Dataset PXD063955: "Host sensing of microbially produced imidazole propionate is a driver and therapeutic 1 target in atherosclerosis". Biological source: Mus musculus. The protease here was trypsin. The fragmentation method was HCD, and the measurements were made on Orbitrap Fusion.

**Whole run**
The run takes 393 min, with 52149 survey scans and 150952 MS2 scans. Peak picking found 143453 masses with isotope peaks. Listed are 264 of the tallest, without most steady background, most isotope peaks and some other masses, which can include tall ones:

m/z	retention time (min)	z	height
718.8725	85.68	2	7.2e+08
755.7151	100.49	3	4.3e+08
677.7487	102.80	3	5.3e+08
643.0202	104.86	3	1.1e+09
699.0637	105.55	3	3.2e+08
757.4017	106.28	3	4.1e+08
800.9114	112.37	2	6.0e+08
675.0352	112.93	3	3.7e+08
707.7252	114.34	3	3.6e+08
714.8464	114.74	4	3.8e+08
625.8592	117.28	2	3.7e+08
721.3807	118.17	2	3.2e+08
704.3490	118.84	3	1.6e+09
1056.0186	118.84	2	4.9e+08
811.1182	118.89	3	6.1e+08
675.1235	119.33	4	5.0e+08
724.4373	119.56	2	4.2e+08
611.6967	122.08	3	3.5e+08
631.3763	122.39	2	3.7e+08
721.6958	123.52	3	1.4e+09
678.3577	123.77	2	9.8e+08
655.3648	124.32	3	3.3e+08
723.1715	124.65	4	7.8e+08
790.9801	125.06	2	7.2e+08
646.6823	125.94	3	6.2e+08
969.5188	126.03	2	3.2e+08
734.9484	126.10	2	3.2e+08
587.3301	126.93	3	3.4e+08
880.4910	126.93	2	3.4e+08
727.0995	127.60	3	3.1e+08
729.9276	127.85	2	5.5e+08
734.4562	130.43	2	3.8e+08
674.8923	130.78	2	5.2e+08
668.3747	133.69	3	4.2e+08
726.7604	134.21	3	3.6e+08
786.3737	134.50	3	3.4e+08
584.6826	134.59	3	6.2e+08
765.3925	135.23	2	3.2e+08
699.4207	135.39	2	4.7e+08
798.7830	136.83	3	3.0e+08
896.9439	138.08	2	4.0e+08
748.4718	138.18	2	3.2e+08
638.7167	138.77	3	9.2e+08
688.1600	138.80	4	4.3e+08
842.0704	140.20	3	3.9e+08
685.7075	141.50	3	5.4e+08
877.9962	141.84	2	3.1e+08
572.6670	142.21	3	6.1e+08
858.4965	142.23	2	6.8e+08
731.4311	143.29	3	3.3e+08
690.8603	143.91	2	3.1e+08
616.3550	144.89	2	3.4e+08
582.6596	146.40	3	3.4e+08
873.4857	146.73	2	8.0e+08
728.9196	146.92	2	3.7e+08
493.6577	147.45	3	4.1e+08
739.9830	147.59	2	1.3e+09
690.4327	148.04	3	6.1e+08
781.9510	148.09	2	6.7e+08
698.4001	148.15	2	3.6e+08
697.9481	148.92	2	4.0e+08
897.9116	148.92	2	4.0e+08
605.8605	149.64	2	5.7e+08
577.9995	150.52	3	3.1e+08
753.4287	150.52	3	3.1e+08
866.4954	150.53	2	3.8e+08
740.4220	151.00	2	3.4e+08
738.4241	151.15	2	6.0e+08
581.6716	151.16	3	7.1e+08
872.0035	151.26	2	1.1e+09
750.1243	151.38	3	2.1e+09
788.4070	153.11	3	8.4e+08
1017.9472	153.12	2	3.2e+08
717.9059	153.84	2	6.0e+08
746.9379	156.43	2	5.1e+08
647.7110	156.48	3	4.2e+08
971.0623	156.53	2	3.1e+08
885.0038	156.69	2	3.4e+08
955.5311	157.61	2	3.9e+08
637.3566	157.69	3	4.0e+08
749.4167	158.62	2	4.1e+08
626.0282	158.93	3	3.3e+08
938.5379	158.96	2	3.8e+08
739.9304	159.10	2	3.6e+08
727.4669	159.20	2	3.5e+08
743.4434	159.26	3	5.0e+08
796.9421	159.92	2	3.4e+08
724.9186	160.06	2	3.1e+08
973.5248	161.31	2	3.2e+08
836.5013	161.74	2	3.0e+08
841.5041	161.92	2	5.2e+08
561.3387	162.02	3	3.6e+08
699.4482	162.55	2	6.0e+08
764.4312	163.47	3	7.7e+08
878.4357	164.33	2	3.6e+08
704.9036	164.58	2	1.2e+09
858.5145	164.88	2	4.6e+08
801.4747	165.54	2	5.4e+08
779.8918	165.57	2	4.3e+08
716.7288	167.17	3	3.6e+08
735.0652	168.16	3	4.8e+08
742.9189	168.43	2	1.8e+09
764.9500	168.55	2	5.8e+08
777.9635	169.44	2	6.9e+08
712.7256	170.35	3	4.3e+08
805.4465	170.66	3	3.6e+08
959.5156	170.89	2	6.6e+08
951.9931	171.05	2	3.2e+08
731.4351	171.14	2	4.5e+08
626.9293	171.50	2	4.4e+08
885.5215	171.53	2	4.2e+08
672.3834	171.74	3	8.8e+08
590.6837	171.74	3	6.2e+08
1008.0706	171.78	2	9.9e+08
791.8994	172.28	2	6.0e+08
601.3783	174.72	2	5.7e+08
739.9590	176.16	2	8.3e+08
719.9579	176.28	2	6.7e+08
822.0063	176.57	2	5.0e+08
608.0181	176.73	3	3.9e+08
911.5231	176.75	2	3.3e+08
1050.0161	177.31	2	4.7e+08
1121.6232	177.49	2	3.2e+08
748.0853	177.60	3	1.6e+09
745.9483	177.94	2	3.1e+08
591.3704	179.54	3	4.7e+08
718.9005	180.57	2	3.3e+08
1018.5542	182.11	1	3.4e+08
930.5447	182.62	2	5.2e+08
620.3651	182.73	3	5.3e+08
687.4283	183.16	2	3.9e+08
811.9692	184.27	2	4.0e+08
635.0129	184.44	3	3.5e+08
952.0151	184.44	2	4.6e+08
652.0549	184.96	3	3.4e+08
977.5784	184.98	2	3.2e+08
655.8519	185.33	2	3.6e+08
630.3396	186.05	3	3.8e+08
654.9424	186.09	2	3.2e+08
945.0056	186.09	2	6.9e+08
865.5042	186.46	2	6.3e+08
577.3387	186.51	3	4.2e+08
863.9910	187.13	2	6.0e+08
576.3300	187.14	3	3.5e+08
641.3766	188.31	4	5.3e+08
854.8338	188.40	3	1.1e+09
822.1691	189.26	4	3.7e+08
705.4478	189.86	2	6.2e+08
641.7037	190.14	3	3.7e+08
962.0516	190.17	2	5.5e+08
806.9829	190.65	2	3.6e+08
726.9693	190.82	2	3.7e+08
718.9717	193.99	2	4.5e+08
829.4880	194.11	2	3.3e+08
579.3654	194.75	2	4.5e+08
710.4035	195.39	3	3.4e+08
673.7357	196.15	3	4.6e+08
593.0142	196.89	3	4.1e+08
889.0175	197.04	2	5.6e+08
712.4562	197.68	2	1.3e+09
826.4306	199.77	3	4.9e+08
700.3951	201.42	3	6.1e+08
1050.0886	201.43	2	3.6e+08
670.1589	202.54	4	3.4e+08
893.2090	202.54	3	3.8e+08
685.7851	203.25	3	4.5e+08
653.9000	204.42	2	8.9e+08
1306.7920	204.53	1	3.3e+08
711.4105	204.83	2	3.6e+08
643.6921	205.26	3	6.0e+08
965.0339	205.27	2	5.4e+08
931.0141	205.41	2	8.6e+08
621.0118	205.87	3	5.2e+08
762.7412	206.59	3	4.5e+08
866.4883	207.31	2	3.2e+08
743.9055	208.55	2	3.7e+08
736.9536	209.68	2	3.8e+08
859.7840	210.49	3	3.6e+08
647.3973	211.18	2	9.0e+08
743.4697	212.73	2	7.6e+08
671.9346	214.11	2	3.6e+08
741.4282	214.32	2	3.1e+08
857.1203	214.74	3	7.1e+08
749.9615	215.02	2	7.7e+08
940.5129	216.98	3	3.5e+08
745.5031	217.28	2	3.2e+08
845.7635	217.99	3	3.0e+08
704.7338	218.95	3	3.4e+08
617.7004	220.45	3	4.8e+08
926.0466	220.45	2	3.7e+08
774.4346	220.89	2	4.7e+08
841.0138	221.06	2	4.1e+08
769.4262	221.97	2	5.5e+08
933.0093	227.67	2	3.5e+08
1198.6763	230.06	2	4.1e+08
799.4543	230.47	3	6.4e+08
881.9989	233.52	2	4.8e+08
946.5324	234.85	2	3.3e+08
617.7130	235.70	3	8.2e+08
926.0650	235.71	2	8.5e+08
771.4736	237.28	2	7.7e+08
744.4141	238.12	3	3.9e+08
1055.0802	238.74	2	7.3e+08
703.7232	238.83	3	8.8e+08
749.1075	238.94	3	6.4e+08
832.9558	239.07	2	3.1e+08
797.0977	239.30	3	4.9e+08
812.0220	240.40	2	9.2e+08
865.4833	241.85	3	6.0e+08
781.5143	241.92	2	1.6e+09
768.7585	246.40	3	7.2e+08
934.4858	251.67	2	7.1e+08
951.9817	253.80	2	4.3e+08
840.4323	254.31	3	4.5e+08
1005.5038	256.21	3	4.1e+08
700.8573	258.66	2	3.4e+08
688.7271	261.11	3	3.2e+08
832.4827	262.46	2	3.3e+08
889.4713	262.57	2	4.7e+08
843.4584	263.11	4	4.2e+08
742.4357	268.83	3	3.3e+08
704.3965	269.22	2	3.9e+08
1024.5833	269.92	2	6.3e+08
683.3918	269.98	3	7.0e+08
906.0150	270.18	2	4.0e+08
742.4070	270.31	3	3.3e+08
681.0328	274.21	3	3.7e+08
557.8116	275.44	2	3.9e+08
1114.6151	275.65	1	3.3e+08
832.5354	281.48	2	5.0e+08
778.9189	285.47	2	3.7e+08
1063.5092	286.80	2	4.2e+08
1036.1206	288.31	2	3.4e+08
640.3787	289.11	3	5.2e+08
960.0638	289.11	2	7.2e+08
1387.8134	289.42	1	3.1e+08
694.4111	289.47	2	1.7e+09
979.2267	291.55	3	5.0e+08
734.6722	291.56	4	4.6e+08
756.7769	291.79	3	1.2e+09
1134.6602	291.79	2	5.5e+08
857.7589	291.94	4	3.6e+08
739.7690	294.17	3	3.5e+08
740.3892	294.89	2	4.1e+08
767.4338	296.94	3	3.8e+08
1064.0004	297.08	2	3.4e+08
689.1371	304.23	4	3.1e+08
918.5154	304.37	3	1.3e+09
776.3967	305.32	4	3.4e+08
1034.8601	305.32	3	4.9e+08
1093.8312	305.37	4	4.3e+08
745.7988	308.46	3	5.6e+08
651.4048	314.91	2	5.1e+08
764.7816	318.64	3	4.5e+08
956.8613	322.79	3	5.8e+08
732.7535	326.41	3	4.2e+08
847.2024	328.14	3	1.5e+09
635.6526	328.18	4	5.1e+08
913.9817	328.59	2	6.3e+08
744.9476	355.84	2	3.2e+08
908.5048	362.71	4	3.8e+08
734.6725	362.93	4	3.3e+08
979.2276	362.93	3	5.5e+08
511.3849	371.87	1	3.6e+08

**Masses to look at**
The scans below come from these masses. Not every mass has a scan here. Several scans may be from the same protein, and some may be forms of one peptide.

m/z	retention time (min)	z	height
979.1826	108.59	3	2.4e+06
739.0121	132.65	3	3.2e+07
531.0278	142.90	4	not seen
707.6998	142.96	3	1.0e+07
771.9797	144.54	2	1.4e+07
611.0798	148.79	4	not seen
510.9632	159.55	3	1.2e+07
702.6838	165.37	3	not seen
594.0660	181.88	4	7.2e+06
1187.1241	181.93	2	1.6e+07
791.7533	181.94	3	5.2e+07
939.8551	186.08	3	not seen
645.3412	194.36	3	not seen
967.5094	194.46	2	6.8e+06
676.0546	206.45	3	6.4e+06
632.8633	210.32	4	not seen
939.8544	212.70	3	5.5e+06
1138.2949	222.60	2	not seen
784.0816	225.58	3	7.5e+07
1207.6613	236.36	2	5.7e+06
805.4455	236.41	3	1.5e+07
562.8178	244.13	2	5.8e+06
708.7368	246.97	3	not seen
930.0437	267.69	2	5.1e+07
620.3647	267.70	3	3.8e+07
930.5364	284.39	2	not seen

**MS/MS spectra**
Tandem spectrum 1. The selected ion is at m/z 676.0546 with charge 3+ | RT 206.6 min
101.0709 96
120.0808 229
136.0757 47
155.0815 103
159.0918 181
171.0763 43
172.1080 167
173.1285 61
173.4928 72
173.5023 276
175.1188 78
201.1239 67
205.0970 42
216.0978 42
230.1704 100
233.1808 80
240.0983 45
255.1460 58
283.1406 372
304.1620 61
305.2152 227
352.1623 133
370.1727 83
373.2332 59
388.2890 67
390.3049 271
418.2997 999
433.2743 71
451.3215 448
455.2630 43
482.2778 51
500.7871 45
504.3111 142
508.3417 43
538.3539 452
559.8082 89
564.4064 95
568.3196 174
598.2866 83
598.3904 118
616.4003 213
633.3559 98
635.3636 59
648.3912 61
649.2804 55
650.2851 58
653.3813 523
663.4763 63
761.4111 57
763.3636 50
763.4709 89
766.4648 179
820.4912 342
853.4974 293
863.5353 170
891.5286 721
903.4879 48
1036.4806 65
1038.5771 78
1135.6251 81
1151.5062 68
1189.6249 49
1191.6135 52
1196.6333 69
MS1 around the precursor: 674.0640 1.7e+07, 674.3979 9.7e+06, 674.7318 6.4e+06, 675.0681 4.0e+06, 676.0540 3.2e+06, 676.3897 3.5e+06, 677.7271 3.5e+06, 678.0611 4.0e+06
Marked peaks: 451.3215 -> y1 +K[+304.2071], 538.3539 -> y2 +S, 653.3813 -> y3 +D, 766.4648 -> y4 +L, 853.4974 -> y5 +S, 1038.5771 -> y7 +GQ, 1135.6251 -> y8 +P, 568.3196 -> y8²⁺, 418.2997 -> b1 +[+304.2071]-L, 616.4003 -> b3 +PT, 763.4709 -> b4 +F, 820.4912 -> b5 +G, 891.5286 -> b6 +A, 482.2778 -> y6-H2O²⁺, 559.8082 -> y8-NH3²⁺, 598.3904 -> b3-H2O, 390.3049 -> a1, 863.5353 -> a6, 155.0815 -> internal PG, 173.1285 -> internal SL-CO, 201.1239 -> internal SL, 205.0970 -> internal FG, 216.0978 -> internal QS, 283.1406 -> internal PGQ, 370.1727 -> internal PGQS, 598.2866 -> internal PGQSLD, 101.0709 -> immonium Q, 120.0808 -> immonium F, 305.2152 -> intact tag
Top candidate: [+304.2071]-LPTFGAPGQSLDSK[+304.2071]
Certainty: almost certain
Lower-ranked matches: -
Source protein: E3 ubiquitin/ISG15 ligase TRIM25 (Trim25, Q61510)

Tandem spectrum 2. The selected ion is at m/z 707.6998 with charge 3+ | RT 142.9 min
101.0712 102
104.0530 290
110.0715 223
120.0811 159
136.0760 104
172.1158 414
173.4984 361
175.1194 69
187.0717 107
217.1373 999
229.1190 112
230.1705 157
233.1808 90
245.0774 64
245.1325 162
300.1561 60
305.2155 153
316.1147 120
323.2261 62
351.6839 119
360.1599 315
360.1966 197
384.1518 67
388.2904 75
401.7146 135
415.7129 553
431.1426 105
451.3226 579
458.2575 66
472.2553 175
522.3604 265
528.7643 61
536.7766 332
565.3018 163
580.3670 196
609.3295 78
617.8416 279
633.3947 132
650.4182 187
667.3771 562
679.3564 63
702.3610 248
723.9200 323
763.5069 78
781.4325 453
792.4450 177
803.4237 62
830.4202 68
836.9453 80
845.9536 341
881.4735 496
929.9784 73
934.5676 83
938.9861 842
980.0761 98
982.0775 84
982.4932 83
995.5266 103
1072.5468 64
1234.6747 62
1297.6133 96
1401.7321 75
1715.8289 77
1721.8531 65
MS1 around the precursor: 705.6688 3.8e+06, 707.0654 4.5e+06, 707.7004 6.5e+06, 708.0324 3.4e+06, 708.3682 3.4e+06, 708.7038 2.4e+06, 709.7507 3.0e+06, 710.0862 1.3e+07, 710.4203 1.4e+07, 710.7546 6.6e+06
Marked peaks: 451.3226 -> y1 +K[+304.2071], 580.3670 -> y2 +E, 792.4450 -> y4 +PD, 1234.6747 -> y8, 617.8416 -> y8²⁺, 667.3771 -> y9²⁺ +V, 723.9200 -> y10²⁺ +I, 781.4325 -> y11²⁺ +D, 845.9536 -> y12²⁺ +E, 881.4735 -> y13²⁺ +A, 938.9861 -> y14²⁺ +D, 995.5266 -> y15²⁺ +L, 245.1325 -> b2 +ML, 360.1599 -> b3 +D, 609.3295 -> y8-NH3²⁺, 836.9453 -> y12-H2O²⁺, 929.9784 -> y14-H2O²⁺, 217.1373 -> a2, 187.0717 -> internal DA, 229.1190 -> internal LD, 245.0774 -> internal ED, 300.1561 -> internal LDA, 316.1147 -> internal DAE, 431.1426 -> internal DAED, 104.0530 -> immonium M, 305.2155 -> intact tag
Top candidate: MLDAEDIVNTARPDEK[+304.2071]
Certainty: almost certain
Lower-ranked matches: -
Source protein: Alpha-actinin-4 (Actn4, P57780)

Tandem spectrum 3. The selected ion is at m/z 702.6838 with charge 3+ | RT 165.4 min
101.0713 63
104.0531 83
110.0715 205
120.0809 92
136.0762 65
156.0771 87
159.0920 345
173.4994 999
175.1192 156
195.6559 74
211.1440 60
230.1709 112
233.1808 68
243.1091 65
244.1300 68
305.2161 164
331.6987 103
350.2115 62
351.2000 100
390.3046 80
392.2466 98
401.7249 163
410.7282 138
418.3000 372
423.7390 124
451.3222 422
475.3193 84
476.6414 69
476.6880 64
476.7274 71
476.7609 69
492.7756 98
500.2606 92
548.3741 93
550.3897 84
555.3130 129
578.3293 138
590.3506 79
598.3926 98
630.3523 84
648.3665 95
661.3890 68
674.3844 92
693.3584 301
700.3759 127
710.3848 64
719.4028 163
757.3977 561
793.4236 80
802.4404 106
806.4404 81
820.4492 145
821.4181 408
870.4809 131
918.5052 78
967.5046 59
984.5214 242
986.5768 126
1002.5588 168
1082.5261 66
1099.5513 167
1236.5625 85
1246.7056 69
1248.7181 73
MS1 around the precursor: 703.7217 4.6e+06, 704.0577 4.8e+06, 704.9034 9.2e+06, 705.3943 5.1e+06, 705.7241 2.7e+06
Marked peaks: 175.1192 -> y1 +R, 500.2606 -> y4 +THS, 700.3759 -> y6 +SL, 757.3977 -> y7 +G, 870.4809 -> y8 +L, 984.5214 -> y9 +N, 1099.5513 -> y10 +D, 418.3000 -> b1 +[+304.2071]-I, 578.3293 -> b2 +C[+57.0215], 693.3584 -> b3 +D, 821.4181 -> b4 +Q, 1236.5625 -> b7 +WDN, 967.5046 -> y9-NH3, 1082.5261 -> y10-NH3, 390.3046 -> a1, 793.4236 -> a4, 101.0713 -> immonium Q, 110.0715 -> immonium H, 159.0920 -> immonium W, 305.2161 -> intact tag
Top candidate: [+304.2071]-IC[+57.0215]DQWDNLGSLTHSR
Certainty: almost certain
Lower-ranked matches: -
Source protein: Alpha-actinin-4 (Actn4, P57780)

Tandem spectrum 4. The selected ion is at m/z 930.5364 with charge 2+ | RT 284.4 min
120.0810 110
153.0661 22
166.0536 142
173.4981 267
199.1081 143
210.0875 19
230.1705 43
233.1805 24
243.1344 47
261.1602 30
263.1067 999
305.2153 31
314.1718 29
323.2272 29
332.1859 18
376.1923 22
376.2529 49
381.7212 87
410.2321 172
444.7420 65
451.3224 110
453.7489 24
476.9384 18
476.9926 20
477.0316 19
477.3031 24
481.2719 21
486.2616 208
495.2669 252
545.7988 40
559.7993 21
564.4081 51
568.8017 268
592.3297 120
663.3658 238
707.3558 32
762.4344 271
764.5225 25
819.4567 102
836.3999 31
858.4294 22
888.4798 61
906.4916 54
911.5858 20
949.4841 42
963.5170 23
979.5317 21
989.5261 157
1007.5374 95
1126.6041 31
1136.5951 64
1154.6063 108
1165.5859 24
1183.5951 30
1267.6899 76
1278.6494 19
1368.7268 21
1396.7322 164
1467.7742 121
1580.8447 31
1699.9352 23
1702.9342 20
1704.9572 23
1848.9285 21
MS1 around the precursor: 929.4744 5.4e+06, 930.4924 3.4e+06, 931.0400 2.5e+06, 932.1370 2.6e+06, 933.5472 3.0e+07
Marked peaks: 451.3224 -> y1 +K[+304.2071], 564.4081 -> y2 +L, 764.5225 -> y4 +SI, 911.5858 -> y5 +F, 376.2529 -> b1 +[+304.2071]-A, 477.3031 -> b2 +T, 592.3297 -> b3 +N[+0.9840], 707.3558 -> b4 +D, 836.3999 -> b5 +E, 949.4841 -> b6 +I, 1183.5951 -> b8 +FS, 1165.5859 -> b8-H2O, 1278.6494 -> b9-H2O, 120.0810 -> immonium F, 305.2153 -> intact tag
Top candidate: [+304.2071]-ATN[+0.9840]DEIFSILK[+304.2071]
Certainty: highly likely
Lower-ranked matches: -
Source protein: Nuclear cap-binding protein subunit 1 (Ncbp1, Q3UYV9)

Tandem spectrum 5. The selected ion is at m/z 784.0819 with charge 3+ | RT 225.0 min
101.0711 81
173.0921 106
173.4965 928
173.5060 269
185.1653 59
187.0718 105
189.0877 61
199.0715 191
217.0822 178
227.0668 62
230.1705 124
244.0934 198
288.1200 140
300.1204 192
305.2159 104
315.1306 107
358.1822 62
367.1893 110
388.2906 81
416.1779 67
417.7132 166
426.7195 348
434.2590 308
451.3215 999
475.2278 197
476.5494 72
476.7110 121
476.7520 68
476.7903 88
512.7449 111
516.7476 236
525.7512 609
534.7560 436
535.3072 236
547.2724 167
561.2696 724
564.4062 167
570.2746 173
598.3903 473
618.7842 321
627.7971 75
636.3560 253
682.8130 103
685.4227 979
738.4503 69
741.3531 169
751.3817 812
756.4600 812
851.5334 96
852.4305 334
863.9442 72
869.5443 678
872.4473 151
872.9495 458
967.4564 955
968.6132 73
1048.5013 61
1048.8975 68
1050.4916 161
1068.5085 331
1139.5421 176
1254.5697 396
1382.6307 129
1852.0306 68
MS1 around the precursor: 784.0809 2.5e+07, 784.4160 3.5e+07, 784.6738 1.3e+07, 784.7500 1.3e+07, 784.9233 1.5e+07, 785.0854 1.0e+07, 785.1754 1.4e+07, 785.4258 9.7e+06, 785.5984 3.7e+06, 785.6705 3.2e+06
Marked peaks: 451.3215 -> y1 +K[+304.2071], 598.3903 -> y2 +F, 685.4227 -> y3 +S, 756.4600 -> y4 +A, 869.5443 -> y5 +I, 968.6132 -> y6 +V, 434.2590 -> b1 +[+304.2071]-E, 535.3072 -> b2 +T, 636.3560 -> b3 +T, 751.3817 -> b4 +D, 852.4305 -> b5 +T, 967.4564 -> b6 +D, 1068.5085 -> b7 +T, 1139.5421 -> b8 +A, 1254.5697 -> b9 +D, 1382.6307 -> b10 +Q, 738.4503 -> y4-H2O, 851.5334 -> y5-H2O, 1050.4916 -> b7-H2O, 173.0921 -> internal TA, 187.0718 -> internal AD, 189.0877 -> internal TD-CO, 199.0715 -> internal TD-H2O, 217.0822 -> internal TD, 244.0934 -> internal DQ, 288.1200 -> internal DTA, 315.1306 -> internal ADQ, 416.1779 -> internal TADQ, 101.0711 -> immonium Q, 305.2159 -> intact tag
Top candidate: [+304.2071]-ETTDTDTADQVIASFK[+304.2071]
Certainty: almost certain
Lower-ranked matches: -
Source protein: Alpha-actinin-4 (Actn4, P57780)

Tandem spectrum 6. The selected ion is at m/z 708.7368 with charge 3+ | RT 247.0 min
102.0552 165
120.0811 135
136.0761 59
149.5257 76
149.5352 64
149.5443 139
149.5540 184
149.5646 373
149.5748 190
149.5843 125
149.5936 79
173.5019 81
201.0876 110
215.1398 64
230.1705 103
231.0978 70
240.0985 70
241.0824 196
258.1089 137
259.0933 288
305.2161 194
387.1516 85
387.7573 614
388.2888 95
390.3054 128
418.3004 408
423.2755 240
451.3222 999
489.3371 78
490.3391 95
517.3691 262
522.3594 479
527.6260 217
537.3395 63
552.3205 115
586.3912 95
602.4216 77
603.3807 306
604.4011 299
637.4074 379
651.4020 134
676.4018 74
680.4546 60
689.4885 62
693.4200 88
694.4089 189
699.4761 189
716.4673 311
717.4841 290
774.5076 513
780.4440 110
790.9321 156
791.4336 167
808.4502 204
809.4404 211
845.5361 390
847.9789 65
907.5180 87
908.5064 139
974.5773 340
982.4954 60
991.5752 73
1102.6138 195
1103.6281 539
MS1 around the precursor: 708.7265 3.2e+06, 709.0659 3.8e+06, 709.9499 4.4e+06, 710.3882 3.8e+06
Marked peaks: 451.3222 -> y1 +K[+304.2071], 522.3594 -> y2 +A, 694.4089 -> y4 +GN[+0.9840], 809.4404 -> y5 +D, 908.5064 -> y6 +V, 418.3004 -> b1 +[+304.2071]-L, 517.3691 -> b2 +V, 604.4011 -> b3 +S, 717.4841 -> b4 +I, 774.5076 -> b5 +G, 1103.6281 -> b8 +AEE, 676.4018 -> y4-H2O, 586.3912 -> b3-H2O, 699.4761 -> b4-H2O, 390.3054 -> a1, 689.4885 -> a4, 201.0876 -> internal AE, 231.0978 -> internal EE-CO, 240.0985 -> internal GAE-H2O, 241.0824 -> internal EE-H2O, 258.1089 -> internal GAE, 259.0933 -> internal EE, 387.1516 -> internal GAEE, 102.0552 -> immonium E, 305.2161 -> intact tag
Top candidate: [+304.2071]-LVSIGAEEIVDGN[+0.9840]AK[+304.2071]
Certainty: highly likely
Lower-ranked matches: -
Source protein: Alpha-actinin-4 (Actn4, P57780)

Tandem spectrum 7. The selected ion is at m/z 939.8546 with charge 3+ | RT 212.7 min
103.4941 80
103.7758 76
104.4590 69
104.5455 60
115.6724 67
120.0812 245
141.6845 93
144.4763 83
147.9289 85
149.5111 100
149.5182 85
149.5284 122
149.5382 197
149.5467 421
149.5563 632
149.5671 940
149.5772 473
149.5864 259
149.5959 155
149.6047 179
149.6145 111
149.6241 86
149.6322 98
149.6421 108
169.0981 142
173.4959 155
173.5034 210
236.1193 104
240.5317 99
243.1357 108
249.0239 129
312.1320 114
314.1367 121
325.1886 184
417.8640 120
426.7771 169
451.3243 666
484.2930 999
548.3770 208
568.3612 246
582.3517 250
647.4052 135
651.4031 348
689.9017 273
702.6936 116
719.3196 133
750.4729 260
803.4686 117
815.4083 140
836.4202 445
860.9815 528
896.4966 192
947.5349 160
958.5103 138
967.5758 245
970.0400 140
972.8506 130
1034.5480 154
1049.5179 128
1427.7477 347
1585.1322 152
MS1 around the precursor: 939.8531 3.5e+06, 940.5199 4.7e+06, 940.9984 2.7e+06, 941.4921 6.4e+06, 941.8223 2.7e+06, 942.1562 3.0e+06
Marked peaks: 451.3243 -> y1 +K[+304.2071], 651.4031 -> y3 +AE, 750.4729 -> y4 +V, 426.7771 -> b2²⁺ +[+304.2071]-K[+304.2071]D, 967.5758 -> b3 +D, 484.2930 -> b3²⁺, 582.3517 -> b5²⁺ +PV, 689.9017 -> b7²⁺ +TN, 803.4686 -> b9²⁺ +LN, 860.9815 -> b10²⁺ +N[+0.9840], 896.4966 -> b11²⁺ +A, 970.0400 -> b12²⁺ +F, 1034.5480 -> b13²⁺ +E, 120.0812 -> immonium F
Top candidate: [+304.2071]-K[+304.2071]DDPVTNLNN[+0.9840]AFEVAEK[+304.2071]
Certainty: highly likely
Lower-ranked matches: [+304.2071]-K[+304.2071]DDPVTNLN[+0.9840]NAFEVAEK[+304.2071] [less likely]
Source protein: Alpha-actinin-4 (Actn4, P57780)

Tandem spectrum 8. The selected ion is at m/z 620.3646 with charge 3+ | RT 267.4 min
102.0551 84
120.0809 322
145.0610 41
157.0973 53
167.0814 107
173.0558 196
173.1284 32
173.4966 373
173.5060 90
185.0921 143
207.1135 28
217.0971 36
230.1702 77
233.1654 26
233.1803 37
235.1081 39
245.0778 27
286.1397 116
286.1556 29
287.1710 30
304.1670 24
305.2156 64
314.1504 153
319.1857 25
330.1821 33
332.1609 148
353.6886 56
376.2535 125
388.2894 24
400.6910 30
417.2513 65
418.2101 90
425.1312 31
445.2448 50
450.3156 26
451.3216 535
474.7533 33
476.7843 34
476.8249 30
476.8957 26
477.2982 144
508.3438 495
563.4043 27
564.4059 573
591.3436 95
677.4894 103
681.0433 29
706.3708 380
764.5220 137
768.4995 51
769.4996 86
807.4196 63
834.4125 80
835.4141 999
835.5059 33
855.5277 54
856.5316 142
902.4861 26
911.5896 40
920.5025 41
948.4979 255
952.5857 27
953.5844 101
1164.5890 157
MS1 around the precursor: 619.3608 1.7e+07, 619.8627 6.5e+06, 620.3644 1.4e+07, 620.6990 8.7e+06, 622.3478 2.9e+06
Compared with scan 4, the neutral mass is about 0.99 Da lighter. Recurring here: scan 4's b1, b2, y1, y2, y4 and y5. Moved by the same mass: that scan's b3 to 591.3436, b4 to 706.3708, b5 to 835.4141, b6 to 948.4979.
Marked peaks: 451.3216 -> y1 +K[+304.2071], 564.4059 -> y2 +L, 677.4894 -> y3 +I, 764.5220 -> y4 +S, 911.5896 -> y5 +F, 376.2535 -> b1 +[+304.2071]-A, 477.2982 -> b2 +T, 591.3436 -> b3 +N, 706.3708 -> b4 +D, 835.4141 -> b5 +E, 948.4979 -> b6 +I, 1164.5890 -> b8-H2O, 807.4196 -> a5, 920.5025 -> a6, 207.1135 -> internal FS-CO, 217.0971 -> internal FS-H2O, 235.1081 -> internal FS, 245.0778 -> internal DE, 102.0551 -> immonium E, 120.0809 -> immonium F, 305.2156 -> intact tag
Top candidate: [+304.2071]-ATNDEIFSILK[+304.2071]
Certainty: almost certain
Lower-ranked matches: -
Source protein: Nuclear cap-binding protein subunit 1 (Ncbp1, Q3UYV9)

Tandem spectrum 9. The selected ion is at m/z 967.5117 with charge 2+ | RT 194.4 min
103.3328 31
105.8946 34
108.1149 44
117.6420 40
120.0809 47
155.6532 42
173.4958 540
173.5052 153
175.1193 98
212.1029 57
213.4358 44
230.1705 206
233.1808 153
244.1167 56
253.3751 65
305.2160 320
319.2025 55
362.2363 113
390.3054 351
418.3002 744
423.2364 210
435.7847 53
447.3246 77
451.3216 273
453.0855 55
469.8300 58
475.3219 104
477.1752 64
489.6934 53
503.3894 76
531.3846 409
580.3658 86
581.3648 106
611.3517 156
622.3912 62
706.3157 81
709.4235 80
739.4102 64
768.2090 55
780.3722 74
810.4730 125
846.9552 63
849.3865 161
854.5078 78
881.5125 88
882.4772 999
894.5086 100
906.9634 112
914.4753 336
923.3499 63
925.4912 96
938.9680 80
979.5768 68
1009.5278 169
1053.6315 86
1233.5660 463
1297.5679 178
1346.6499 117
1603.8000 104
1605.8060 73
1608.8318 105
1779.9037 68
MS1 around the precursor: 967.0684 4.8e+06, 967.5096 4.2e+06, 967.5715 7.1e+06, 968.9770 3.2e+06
Marked peaks: 451.3216 -> y1 +K[+304.2071], 611.3517 -> y2 +C[+57.0215], 739.4102 -> y3 +Q, 925.4912 -> y4 +W, 362.2363 -> b1 +[+304.2071]-G, 475.3219 -> b2 +L, 622.3912 -> b3 +F, 709.4235 -> b4 +S, 894.5086 -> b6 +AN, 1009.5278 -> b7 +D, 447.3246 -> a2, 120.0809 -> immonium F, 305.2160 -> intact tag
Top candidate: [+304.2071]-GLFSANDWQC[+57.0215]K[+304.2071]
Certainty: highly likely
Lower-ranked matches: -
Source protein: Zinc finger Ran-binding domain-containing protein 2 (Zranb2, Q9R020)

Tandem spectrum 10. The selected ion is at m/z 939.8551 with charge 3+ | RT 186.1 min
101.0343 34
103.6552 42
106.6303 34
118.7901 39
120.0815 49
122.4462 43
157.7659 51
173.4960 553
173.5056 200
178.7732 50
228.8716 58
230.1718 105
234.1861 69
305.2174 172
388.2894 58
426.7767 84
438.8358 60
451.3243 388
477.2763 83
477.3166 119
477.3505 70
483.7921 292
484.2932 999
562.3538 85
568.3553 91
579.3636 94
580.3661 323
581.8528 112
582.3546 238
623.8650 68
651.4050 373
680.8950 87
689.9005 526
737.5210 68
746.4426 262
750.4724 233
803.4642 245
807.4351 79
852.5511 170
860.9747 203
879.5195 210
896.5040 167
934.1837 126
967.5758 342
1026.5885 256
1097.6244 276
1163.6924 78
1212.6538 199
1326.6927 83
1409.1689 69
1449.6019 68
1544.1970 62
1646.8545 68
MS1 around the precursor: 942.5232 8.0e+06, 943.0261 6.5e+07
Same precursor as scan 7, but 27 min earlier. The peaks in common include that scan's b5²⁺, b7²⁺, b9²⁺, b10²⁺, b11²⁺, y1, y3 and y4.
Marked peaks: 451.3243 -> y1 +K[+304.2071], 580.3661 -> y2 +E, 651.4050 -> y3 +A, 750.4724 -> y4 +V, 879.5195 -> y5 +E, 1026.5885 -> y6 +F, 1097.6244 -> y7 +A, 1212.6538 -> y8 +N[+0.9840], 1326.6927 -> y9 +N, 737.5210 -> b1 +[+304.2071]-K[+304.2071], 852.5511 -> b2 +D, 426.7767 -> b2²⁺, 967.5758 -> b3 +D, 484.2932 -> b3²⁺, 1163.6924 -> b5 +PV, 582.3546 -> b5²⁺, 689.9005 -> b7²⁺ +TN, 746.4426 -> b8²⁺ +L, 803.4642 -> b9²⁺ +N, 860.9747 -> b10²⁺ +N[+0.9840], 896.5040 -> b11²⁺ +A, 562.3538 -> y2-H2O, 680.8950 -> b7-H2O²⁺, 934.1837 -> prec-NH3³⁺, 120.0815 -> immonium F, 305.2174 -> intact tag
Top candidate: [+304.2071]-K[+304.2071]DDPVTNLNN[+0.9840]AFEVAEK[+304.2071]
Certainty: almost certain
Lower-ranked matches: -
Source protein: Alpha-actinin-4 (Actn4, P57780)

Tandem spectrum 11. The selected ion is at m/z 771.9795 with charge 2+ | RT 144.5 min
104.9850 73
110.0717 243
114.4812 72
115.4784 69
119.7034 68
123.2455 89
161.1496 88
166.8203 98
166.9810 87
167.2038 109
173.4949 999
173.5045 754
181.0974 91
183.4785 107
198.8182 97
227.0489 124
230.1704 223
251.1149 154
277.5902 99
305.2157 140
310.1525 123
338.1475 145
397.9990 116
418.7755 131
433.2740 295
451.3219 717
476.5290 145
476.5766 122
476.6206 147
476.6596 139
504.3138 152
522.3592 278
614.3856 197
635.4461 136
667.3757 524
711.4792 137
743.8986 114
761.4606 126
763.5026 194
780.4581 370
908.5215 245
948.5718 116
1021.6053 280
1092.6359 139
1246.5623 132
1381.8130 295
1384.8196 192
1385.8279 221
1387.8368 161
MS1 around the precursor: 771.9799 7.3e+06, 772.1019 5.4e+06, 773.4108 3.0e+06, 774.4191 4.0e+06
Marked peaks: 451.3219 -> y1 +K[+304.2071], 522.3592 -> y2 +A, 635.4461 -> y3 +L, 763.5026 -> y4 +Q, 433.2740 -> b1 +[+304.2071]-Q, 504.3138 -> b2 +A, 667.3757 -> b3 +Y, 780.4581 -> b4 +I, 908.5215 -> b5 +Q, 1021.6053 -> b6 +L, 1092.6359 -> b7 +A, 305.2157 -> intact tag
Top candidate: [+304.2071]-QAYIQLAK[+304.2071]
Certainty: almost certain
Lower-ranked matches: -
Source protein: Transcription factor A, mitochondrial (Tfam, P40630)

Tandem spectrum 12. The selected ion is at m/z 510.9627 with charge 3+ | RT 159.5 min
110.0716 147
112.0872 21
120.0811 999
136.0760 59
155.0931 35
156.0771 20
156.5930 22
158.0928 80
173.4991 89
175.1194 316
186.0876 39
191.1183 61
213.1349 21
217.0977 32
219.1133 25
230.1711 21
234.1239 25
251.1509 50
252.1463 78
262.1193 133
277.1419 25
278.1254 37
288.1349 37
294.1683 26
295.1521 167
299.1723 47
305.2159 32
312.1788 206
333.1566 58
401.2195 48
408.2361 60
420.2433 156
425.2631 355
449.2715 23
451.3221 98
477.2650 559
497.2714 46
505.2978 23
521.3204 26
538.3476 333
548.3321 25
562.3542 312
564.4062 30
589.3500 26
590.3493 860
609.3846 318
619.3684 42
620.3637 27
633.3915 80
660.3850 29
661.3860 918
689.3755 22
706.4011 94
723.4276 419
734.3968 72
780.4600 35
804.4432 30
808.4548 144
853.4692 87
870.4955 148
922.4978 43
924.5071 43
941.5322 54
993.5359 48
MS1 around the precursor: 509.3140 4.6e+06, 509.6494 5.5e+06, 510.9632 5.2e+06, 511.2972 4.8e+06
Marked peaks: 175.1194 -> y1 +R, 312.1788 -> y2 +H, 156.5930 -> y2²⁺, 425.2631 -> y3 +I, 213.1349 -> y3²⁺, 538.3476 -> y4 +L, 609.3846 -> y5 +A, 723.4276 -> y6 +N, 870.4955 -> y7 +F, 941.5322 -> y8 +A, 420.2433 -> b1 +[+304.2071]-D, 477.2650 -> b2 +G, 590.3493 -> b3 +L, 661.3860 -> b4 +A, 808.4548 -> b5 +F, 922.4978 -> b6 +N, 993.5359 -> b7 +A, 158.0928 -> y1-NH3, 294.1683 -> y2-H2O, 295.1521 -> y2-NH3, 408.2361 -> y3-NH3, 521.3204 -> y4-NH3, 706.4011 -> y6-NH3, 853.4692 -> y7-NH3, 924.5071 -> y8-NH3, 449.2715 -> a2, 562.3542 -> a3, 633.3915 -> a4, 780.4600 -> a5, 186.0876 -> internal NA, 191.1183 -> internal AF-CO, 219.1133 -> internal AF, 234.1239 -> internal FN-CO, 251.1509 -> internal IH, 262.1193 -> internal FN, 299.1723 -> internal NAL, 333.1566 -> internal AFN, 110.0716 -> immonium H, 112.0872 -> immonium R-NH3, 120.0811 -> immonium F, 305.2159 -> intact tag
Top candidate: [+304.2071]-DGLAFNALIHR
Certainty: almost certain
Lower-ranked matches: -
Source protein: Alpha-actinin-4 (Actn4, P57780)

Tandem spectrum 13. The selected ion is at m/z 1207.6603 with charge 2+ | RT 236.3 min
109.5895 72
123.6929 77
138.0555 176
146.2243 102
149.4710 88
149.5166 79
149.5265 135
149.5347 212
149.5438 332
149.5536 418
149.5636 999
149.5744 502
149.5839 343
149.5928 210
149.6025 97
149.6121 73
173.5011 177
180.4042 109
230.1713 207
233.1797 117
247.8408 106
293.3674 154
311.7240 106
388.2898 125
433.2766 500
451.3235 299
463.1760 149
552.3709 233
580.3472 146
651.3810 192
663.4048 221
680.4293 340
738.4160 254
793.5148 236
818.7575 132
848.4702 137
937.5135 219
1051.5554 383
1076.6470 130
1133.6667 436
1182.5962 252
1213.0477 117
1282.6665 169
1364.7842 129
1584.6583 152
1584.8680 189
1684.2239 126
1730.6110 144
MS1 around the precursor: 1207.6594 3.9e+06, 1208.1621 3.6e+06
Marked peaks: 451.3235 -> y1 +K[+304.2071], 552.3709 -> y2 +T, 680.4293 -> y3 +Q, 793.5148 -> y4 +I, 1076.6470 -> y6 +PW, 1133.6667 -> y7 +G, 433.2766 -> b1 +[+304.2071]-Q, 580.3472 -> b2 +F, 651.3810 -> b3 +A, 738.4160 -> b4 +S, 937.5135 -> b6 +QA, 1051.5554 -> b7 +N, 1182.5962 -> b8 +M, 663.4048 -> y3-NH3, 848.4702 -> b5-H2O
Top candidate: [+304.2071]-QFASQANMVGPWIQTK[+304.2071]
Certainty: almost certain
Lower-ranked matches: -
Source protein: Alpha-actinin-4 (Actn4, P57780)

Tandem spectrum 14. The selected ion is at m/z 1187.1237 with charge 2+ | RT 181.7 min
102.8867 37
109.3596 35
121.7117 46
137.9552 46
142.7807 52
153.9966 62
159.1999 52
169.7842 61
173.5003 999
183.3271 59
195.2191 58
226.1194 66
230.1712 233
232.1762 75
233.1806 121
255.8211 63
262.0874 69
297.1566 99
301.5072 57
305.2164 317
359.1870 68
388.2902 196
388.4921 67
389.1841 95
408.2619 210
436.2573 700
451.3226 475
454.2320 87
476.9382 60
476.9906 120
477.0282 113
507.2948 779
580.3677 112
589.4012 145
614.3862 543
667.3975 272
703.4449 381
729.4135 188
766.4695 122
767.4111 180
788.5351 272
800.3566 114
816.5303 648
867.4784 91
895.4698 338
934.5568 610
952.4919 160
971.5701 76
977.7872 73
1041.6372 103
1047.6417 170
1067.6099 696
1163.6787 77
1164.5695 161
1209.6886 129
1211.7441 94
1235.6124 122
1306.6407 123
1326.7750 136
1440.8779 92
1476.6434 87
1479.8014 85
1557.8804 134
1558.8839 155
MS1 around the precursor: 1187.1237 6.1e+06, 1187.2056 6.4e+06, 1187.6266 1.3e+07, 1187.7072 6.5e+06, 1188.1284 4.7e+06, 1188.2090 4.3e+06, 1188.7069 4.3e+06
Marked peaks: 451.3226 -> y1 +K[+304.2071], 614.3862 -> y2 +Y, 729.4135 -> y3 +D, 1067.6099 -> y7, 1209.6886 -> y9 +AA, 436.2573 -> b1 +[+304.2071]-M, 507.2948 -> b2 +A, 767.4111 -> b4 +PY, 895.4698 -> b5 +Q, 952.4919 -> b6 +G, 1164.5695 -> b8 +PD, 1235.6124 -> b9 +A, 1306.6407 -> b10 +A, 408.2619 -> a1, 867.4784 -> a5, 226.1194 -> internal APG, 297.1566 -> internal AAPG, 389.1841 -> internal PYQ, 454.2320 -> internal PGALD, 305.2164 -> intact tag
Top candidate: [+304.2071]-MAPYQGPDAAPGALDYK[+304.2071]
Certainty: almost certain
Lower-ranked matches: -
Source protein: Alpha-actinin-4 (Actn4, P57780)

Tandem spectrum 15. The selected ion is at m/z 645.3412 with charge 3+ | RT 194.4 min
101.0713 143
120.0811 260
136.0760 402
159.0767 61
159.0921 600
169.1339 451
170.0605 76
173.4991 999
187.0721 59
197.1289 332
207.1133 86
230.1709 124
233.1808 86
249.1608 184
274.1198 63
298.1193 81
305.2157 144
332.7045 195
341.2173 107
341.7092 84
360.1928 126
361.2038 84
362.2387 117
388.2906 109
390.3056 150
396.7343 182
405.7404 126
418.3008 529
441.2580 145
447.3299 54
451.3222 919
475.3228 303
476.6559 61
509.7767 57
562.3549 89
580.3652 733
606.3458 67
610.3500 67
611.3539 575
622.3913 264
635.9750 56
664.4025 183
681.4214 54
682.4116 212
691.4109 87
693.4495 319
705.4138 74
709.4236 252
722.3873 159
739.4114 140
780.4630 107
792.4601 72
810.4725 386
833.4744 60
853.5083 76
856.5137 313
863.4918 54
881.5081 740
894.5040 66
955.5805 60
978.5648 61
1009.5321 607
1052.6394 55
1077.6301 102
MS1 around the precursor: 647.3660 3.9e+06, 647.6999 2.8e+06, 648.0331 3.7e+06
Same neutral mass as scan 9, at another charge and at about the same time. Recurring here: scan 9's b2, b3, b4, b6, b7, y1, y2 and y3.
Marked peaks: 451.3222 -> y1 +K[+304.2071], 611.3539 -> y2 +C[+57.0215], 739.4114 -> y3 +Q, 362.2387 -> b1 +[+304.2071]-G, 475.3228 -> b2 +L, 622.3913 -> b3 +F, 709.4236 -> b4 +S, 780.4630 -> b5 +A, 894.5040 -> b6 +N, 1009.5321 -> b7 +D, 722.3873 -> y3-NH3, 691.4109 -> b4-H2O, 447.3299 -> a2, 101.0713 -> immonium Q, 120.0811 -> immonium F, 159.0921 -> immonium W, 305.2157 -> intact tag
Top candidate: [+304.2071]-GLFSANDWQC[+57.0215]K[+304.2071]
Certainty: almost certain
Lower-ranked matches: -
Source protein: Zinc finger Ran-binding domain-containing protein 2 (Zranb2, Q9R020)

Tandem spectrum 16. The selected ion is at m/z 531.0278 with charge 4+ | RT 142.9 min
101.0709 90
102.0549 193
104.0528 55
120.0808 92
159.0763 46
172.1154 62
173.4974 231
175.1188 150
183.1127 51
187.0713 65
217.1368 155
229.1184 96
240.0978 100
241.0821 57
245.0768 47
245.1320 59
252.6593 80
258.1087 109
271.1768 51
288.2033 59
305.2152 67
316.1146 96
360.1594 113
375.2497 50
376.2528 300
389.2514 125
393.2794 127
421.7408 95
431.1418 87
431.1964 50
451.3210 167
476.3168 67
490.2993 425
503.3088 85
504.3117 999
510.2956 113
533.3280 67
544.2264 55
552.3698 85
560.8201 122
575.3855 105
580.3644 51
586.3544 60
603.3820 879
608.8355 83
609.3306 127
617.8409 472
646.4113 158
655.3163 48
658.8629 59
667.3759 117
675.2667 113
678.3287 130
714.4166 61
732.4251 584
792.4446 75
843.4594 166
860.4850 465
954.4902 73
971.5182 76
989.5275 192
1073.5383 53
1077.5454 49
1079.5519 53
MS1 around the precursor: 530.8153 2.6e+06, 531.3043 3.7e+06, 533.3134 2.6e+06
The same neutral mass as scan 2, at another charge and at about the same time. Shared peaks include scan 2's b2, b3, y1, y2, y4, y8²⁺ and y9²⁺.
Marked peaks: 451.3210 -> y1 +K[+304.2071], 580.3644 -> y2 +E, 792.4446 -> y4 +PD, 510.2956 -> y6²⁺ +AR, 560.8201 -> y7²⁺ +T, 617.8409 -> y8²⁺ +N, 667.3759 -> y9²⁺ +V, 245.1320 -> b2 +ML, 360.1594 -> b3 +D, 431.1964 -> b4 +A, 675.2667 -> b6 +ED, 608.8355 -> y8-H2O²⁺, 609.3306 -> y8-NH3²⁺, 658.8629 -> y9-NH3²⁺, 217.1368 -> a2, 316.1146 -> internal DAE, 431.1418 -> internal DAED, 102.0549 -> immonium E, 104.0528 -> immonium M, 305.2152 -> intact tag
Top candidate: MLDAEDIVNTARPDEK[+304.2071]
Certainty: almost certain
Lower-ranked matches: -
Source protein: Alpha-actinin-4 (Actn4, P57780)

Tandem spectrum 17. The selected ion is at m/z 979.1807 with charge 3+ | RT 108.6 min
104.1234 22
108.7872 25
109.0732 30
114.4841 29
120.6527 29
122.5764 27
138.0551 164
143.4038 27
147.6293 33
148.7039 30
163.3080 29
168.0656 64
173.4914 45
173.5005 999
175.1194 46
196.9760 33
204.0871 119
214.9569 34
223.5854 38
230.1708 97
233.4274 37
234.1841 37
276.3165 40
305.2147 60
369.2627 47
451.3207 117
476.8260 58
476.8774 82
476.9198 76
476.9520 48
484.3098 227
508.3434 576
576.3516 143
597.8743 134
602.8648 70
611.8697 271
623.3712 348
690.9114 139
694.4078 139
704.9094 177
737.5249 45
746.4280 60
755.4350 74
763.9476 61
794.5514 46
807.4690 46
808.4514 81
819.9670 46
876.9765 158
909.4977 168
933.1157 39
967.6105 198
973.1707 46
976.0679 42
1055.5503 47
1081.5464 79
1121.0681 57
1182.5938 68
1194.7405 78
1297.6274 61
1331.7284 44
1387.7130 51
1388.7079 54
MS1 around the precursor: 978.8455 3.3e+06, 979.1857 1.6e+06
Marked peaks: 451.3207 -> y1 +K[+304.2071], 737.5249 -> b1 +[+304.2071]-K[+304.2071], 369.2627 -> b1²⁺, 690.9114 -> b6²⁺, 755.4350 -> b7²⁺ +E, 819.9670 -> b8²⁺ +E, 746.4280 -> b7-H2O²⁺, 973.1707 -> prec-H2O³⁺, 305.2147 -> intact tag
Top candidate: [+304.2071]-K[+304.2071]RQTEEEEGEDNHFFK[+304.2071]
Certainty: less likely
Lower-ranked matches: -
Source protein: Histone acetyltransferase KAT6B (Kat6b, Q8BRB7), if the peptide is right

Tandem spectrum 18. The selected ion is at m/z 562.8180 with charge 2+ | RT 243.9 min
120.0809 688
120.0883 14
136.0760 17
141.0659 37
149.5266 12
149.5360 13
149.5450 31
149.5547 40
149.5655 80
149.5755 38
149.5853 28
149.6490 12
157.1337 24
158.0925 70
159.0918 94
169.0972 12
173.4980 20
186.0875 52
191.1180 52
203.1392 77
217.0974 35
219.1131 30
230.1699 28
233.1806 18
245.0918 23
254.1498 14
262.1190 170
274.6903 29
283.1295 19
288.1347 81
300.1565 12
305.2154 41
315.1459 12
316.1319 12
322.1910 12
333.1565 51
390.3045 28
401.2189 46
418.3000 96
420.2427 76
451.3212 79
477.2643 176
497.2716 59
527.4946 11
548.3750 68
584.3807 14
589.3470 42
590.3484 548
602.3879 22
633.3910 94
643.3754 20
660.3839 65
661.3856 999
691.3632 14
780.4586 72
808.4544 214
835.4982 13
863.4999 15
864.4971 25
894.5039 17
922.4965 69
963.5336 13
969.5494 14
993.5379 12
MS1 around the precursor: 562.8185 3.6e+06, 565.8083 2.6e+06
Against scan 12, this peptide measures about 406.24 Da lighter. The peaks in common include that scan's b1, b2, b3, b4, b5, b6 and b7. Shifted by that mass: scan 12's y5 to 203.1392 (y2 here).
Marked peaks: 203.1392 -> y2 +AL, 420.2427 -> b1 +[+304.2071]-D, 477.2643 -> b2 +G, 590.3484 -> b3 +L, 661.3856 -> b4 +A, 808.4544 -> b5 +F, 922.4965 -> b6 +N, 993.5379 -> b7 +A, 300.1565 -> y3-NH3, 643.3754 -> b4-H2O, 633.3910 -> a4, 780.4586 -> a5, 894.5039 -> a6, 158.0925 -> internal NA-CO, 186.0875 -> internal NA, 191.1180 -> internal AF-CO, 219.1131 -> internal AF, 262.1190 -> internal FN, 333.1565 -> internal AFN, 120.0809 -> immonium F, 305.2154 -> intact tag
Top candidate: [+304.2071]-DGLAFNAL
Certainty: highly likely
Lower-ranked matches: [+304.2071]-DGLAFNAI [less likely]
Source protein: Alpha-actinin-4 (Actn4, P57780) (or a close relative)

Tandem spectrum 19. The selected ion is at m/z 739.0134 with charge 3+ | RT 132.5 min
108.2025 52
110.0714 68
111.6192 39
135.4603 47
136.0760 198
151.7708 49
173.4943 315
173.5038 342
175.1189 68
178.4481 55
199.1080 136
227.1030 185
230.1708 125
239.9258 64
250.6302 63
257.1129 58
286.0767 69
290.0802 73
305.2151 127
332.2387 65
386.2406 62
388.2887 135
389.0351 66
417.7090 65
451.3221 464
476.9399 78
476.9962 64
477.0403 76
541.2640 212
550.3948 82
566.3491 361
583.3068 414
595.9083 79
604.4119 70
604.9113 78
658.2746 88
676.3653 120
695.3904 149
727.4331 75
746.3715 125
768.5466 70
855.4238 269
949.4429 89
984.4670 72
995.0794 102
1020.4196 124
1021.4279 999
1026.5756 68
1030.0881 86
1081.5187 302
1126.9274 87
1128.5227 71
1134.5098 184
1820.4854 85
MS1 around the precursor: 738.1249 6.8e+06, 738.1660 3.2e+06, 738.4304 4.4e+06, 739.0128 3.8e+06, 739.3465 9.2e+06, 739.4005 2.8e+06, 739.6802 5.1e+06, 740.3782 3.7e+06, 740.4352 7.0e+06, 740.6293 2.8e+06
Marked peaks: none
Top candidate: unassigned

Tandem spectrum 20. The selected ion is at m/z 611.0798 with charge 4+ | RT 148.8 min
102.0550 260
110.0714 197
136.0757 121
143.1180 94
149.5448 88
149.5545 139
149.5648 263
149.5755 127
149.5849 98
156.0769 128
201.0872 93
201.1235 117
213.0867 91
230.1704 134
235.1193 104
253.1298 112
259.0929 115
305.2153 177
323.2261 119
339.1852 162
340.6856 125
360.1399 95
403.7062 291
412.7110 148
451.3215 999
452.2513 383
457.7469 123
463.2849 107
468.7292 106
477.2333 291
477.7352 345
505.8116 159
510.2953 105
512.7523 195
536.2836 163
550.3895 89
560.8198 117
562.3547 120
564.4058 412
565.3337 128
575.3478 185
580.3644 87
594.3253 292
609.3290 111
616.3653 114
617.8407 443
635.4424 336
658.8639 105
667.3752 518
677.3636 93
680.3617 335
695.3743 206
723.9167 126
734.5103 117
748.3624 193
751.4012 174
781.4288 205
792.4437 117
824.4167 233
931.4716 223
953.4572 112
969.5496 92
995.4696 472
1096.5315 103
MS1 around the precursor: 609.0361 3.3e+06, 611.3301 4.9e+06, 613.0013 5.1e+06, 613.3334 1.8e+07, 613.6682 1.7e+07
Relative to scan 16, the neutral mass is about 320.21 Da heavier. Shared peaks include scan 16's y1, y2, y4, y6²⁺, y7²⁺, y8²⁺ and y9²⁺. Moved by the same mass: scan 16's b2 to 565.3337, b3 to 680.3617, b4 to 751.4012, b6 to 995.4696.
Marked peaks: 451.3215 -> y1 +K[+304.2071], 580.3644 -> y2 +E, 792.4437 -> y4 +PD, 510.2953 -> y6²⁺ +AR, 560.8198 -> y7²⁺ +T, 617.8407 -> y8²⁺ +N, 667.3752 -> y9²⁺ +V, 723.9167 -> y10²⁺ +I, 781.4288 -> y11²⁺ +D, 452.2513 -> b1 +[+304.2071]-M[+15.9949], 565.3337 -> b2 +L, 680.3617 -> b3 +D, 751.4012 -> b4 +A, 995.4696 -> b6 +ED, 931.4716 -> b14²⁺, 562.3547 -> y2-H2O, 609.3290 -> y8-NH3²⁺, 658.8639 -> y9-NH3²⁺, 616.3653 -> b3-CH4SO, 102.0550 -> immonium E, 305.2153 -> intact tag
Top candidate: [+304.2071]-M[+15.9949]LDAEDIVNTARPDEK[+304.2071]
Certainty: almost certain
Lower-ranked matches: -
Source protein: Alpha-actinin-4 (Actn4, P57780)

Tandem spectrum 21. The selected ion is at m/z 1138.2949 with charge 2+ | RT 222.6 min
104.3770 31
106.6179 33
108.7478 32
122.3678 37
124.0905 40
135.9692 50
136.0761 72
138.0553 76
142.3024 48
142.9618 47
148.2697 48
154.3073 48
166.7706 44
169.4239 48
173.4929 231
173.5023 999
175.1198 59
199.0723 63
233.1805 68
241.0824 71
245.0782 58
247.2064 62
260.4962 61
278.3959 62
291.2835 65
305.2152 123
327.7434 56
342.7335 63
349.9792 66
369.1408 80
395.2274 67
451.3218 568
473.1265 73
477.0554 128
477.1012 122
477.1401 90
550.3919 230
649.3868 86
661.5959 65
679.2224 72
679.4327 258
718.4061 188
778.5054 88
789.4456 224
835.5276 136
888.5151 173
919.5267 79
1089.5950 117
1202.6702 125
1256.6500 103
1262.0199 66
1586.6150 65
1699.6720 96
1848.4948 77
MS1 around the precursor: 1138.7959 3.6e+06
Marked peaks: none
Top candidate: no confident match

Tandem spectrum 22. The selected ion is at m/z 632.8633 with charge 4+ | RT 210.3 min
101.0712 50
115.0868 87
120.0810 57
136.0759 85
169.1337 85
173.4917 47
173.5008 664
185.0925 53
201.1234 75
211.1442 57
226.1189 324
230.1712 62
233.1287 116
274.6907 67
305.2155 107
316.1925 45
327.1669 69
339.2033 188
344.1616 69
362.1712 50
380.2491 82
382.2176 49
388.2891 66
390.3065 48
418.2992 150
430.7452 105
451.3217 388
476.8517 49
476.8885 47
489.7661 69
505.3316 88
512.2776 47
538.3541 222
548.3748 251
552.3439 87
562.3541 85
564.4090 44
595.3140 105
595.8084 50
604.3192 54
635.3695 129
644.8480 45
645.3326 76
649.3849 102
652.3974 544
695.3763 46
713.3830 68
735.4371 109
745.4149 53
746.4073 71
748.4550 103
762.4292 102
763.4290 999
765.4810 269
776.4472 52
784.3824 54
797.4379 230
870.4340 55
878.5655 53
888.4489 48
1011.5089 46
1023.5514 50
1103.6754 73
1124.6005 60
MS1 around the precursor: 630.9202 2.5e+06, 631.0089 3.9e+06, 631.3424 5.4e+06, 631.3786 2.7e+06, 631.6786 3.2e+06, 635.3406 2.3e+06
Marked peaks: 451.3217 -> y1 +K[+304.2071], 538.3541 -> y2 +S, 652.3974 -> y3 +N, 765.4810 -> y4 +I, 878.5655 -> y5 +I, 1103.6754 -> y7 +PQ, 552.3439 -> y7²⁺, 418.2992 -> b1 +[+304.2071]-L, 505.3316 -> b2 +S, 562.3541 -> b3 +G, 649.3849 -> b4 +S, 763.4290 -> b5 +N, 1023.5514 -> b7 +PY, 1124.6005 -> b8 +T, 635.3695 -> y3-NH3, 748.4550 -> y4-NH3, 745.4149 -> b5-H2O, 746.4073 -> b5-NH3, 390.3065 -> a1, 735.4371 -> a5, 201.1234 -> internal TV, 226.1189 -> internal PQ, 327.1669 -> internal TPQ, 339.2033 -> internal PQI, 344.1616 -> internal PYT-H2O, 362.1712 -> internal PYT, 101.0712 -> immonium Q, 136.0759 -> immonium Y, 305.2155 -> intact tag
Top candidate: [+304.2071]-LSGSNPYTTVTPQIINSK[+304.2071]
Certainty: almost certain
Lower-ranked matches: -
Source protein: Alpha-actinin-4 (Actn4, P57780)

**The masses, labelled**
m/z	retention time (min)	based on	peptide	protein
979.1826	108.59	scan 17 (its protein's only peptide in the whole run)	[+304.2071]-K[+304.2071]RQTEEEEGEDNHFFK[+304.2071] (only a guess)	Kat6b, if the peptide is right (rests on one peptide)
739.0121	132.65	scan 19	unknown	-
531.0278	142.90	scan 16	MLDAEDIVNTARPDEK[+304.2071]	Actn4
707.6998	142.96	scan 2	MLDAEDIVNTARPDEK[+304.2071]	Actn4
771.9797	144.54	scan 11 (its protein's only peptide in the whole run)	[+304.2071]-QAYIQLAK[+304.2071]	Tfam (rests on one peptide)
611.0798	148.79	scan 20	[+304.2071]-M[+15.9949]LDAEDIVNTARPDEK[+304.2071]	Actn4
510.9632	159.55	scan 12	[+304.2071]-DGLAFNALIHR	Actn4
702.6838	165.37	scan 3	[+304.2071]-IC[+57.0215]DQWDNLGSLTHSR	Actn4
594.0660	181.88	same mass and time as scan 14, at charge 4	[+304.2071]-MAPYQGPDAAPGALDYK[+304.2071]	Actn4
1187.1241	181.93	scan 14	[+304.2071]-MAPYQGPDAAPGALDYK[+304.2071]	Actn4
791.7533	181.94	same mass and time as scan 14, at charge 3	[+304.2071]-MAPYQGPDAAPGALDYK[+304.2071]	Actn4
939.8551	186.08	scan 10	[+304.2071]-K[+304.2071]DDPVTNLNN[+0.9840]AFEVAEK[+304.2071]	Actn4
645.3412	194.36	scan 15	[+304.2071]-GLFSANDWQC[+57.0215]K[+304.2071]	Zranb2
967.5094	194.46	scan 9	[+304.2071]-GLFSANDWQC[+57.0215]K[+304.2071]	Zranb2
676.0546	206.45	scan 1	[+304.2071]-LPTFGAPGQSLDSK[+304.2071]	Trim25
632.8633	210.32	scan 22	[+304.2071]-LSGSNPYTTVTPQIINSK[+304.2071]	Actn4
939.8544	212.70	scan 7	[+304.2071]-K[+304.2071]DDPVTNLNN[+0.9840]AFEVAEK[+304.2071] (site uncertain)	Actn4
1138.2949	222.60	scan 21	unknown	-
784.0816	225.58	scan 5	[+304.2071]-ETTDTDTADQVIASFK[+304.2071]	Actn4
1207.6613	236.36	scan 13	[+304.2071]-QFASQANMVGPWIQTK[+304.2071]	Actn4
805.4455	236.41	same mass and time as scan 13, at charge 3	[+304.2071]-QFASQANMVGPWIQTK[+304.2071]	Actn4
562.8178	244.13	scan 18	[+304.2071]-DGLAFNAL	Actn4 (or a close relative)
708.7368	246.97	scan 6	[+304.2071]-LVSIGAEEIVDGN[+0.9840]AK[+304.2071]	Actn4
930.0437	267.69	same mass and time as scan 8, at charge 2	[+304.2071]-ATNDEIFSILK[+304.2071]	Ncbp1
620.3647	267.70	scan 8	[+304.2071]-ATNDEIFSILK[+304.2071]	Ncbp1
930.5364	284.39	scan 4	[+304.2071]-ATN[+0.9840]DEIFSILK[+304.2071]	Ncbp1

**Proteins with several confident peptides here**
- Scans 2, 3, 5, 6, 7, 10, 12, 13, 14, 16, 18, 20 and 22: 10 peptides of Alpha-actinin-4 (Actn4, P57780). These scans cover residues 127-141, 195-205, 218-234, 241-256, 499-513, 606-623, 654-669, 839-854 and 884-900 of its 912 residues. 1 of the peptides could also come from a close relative.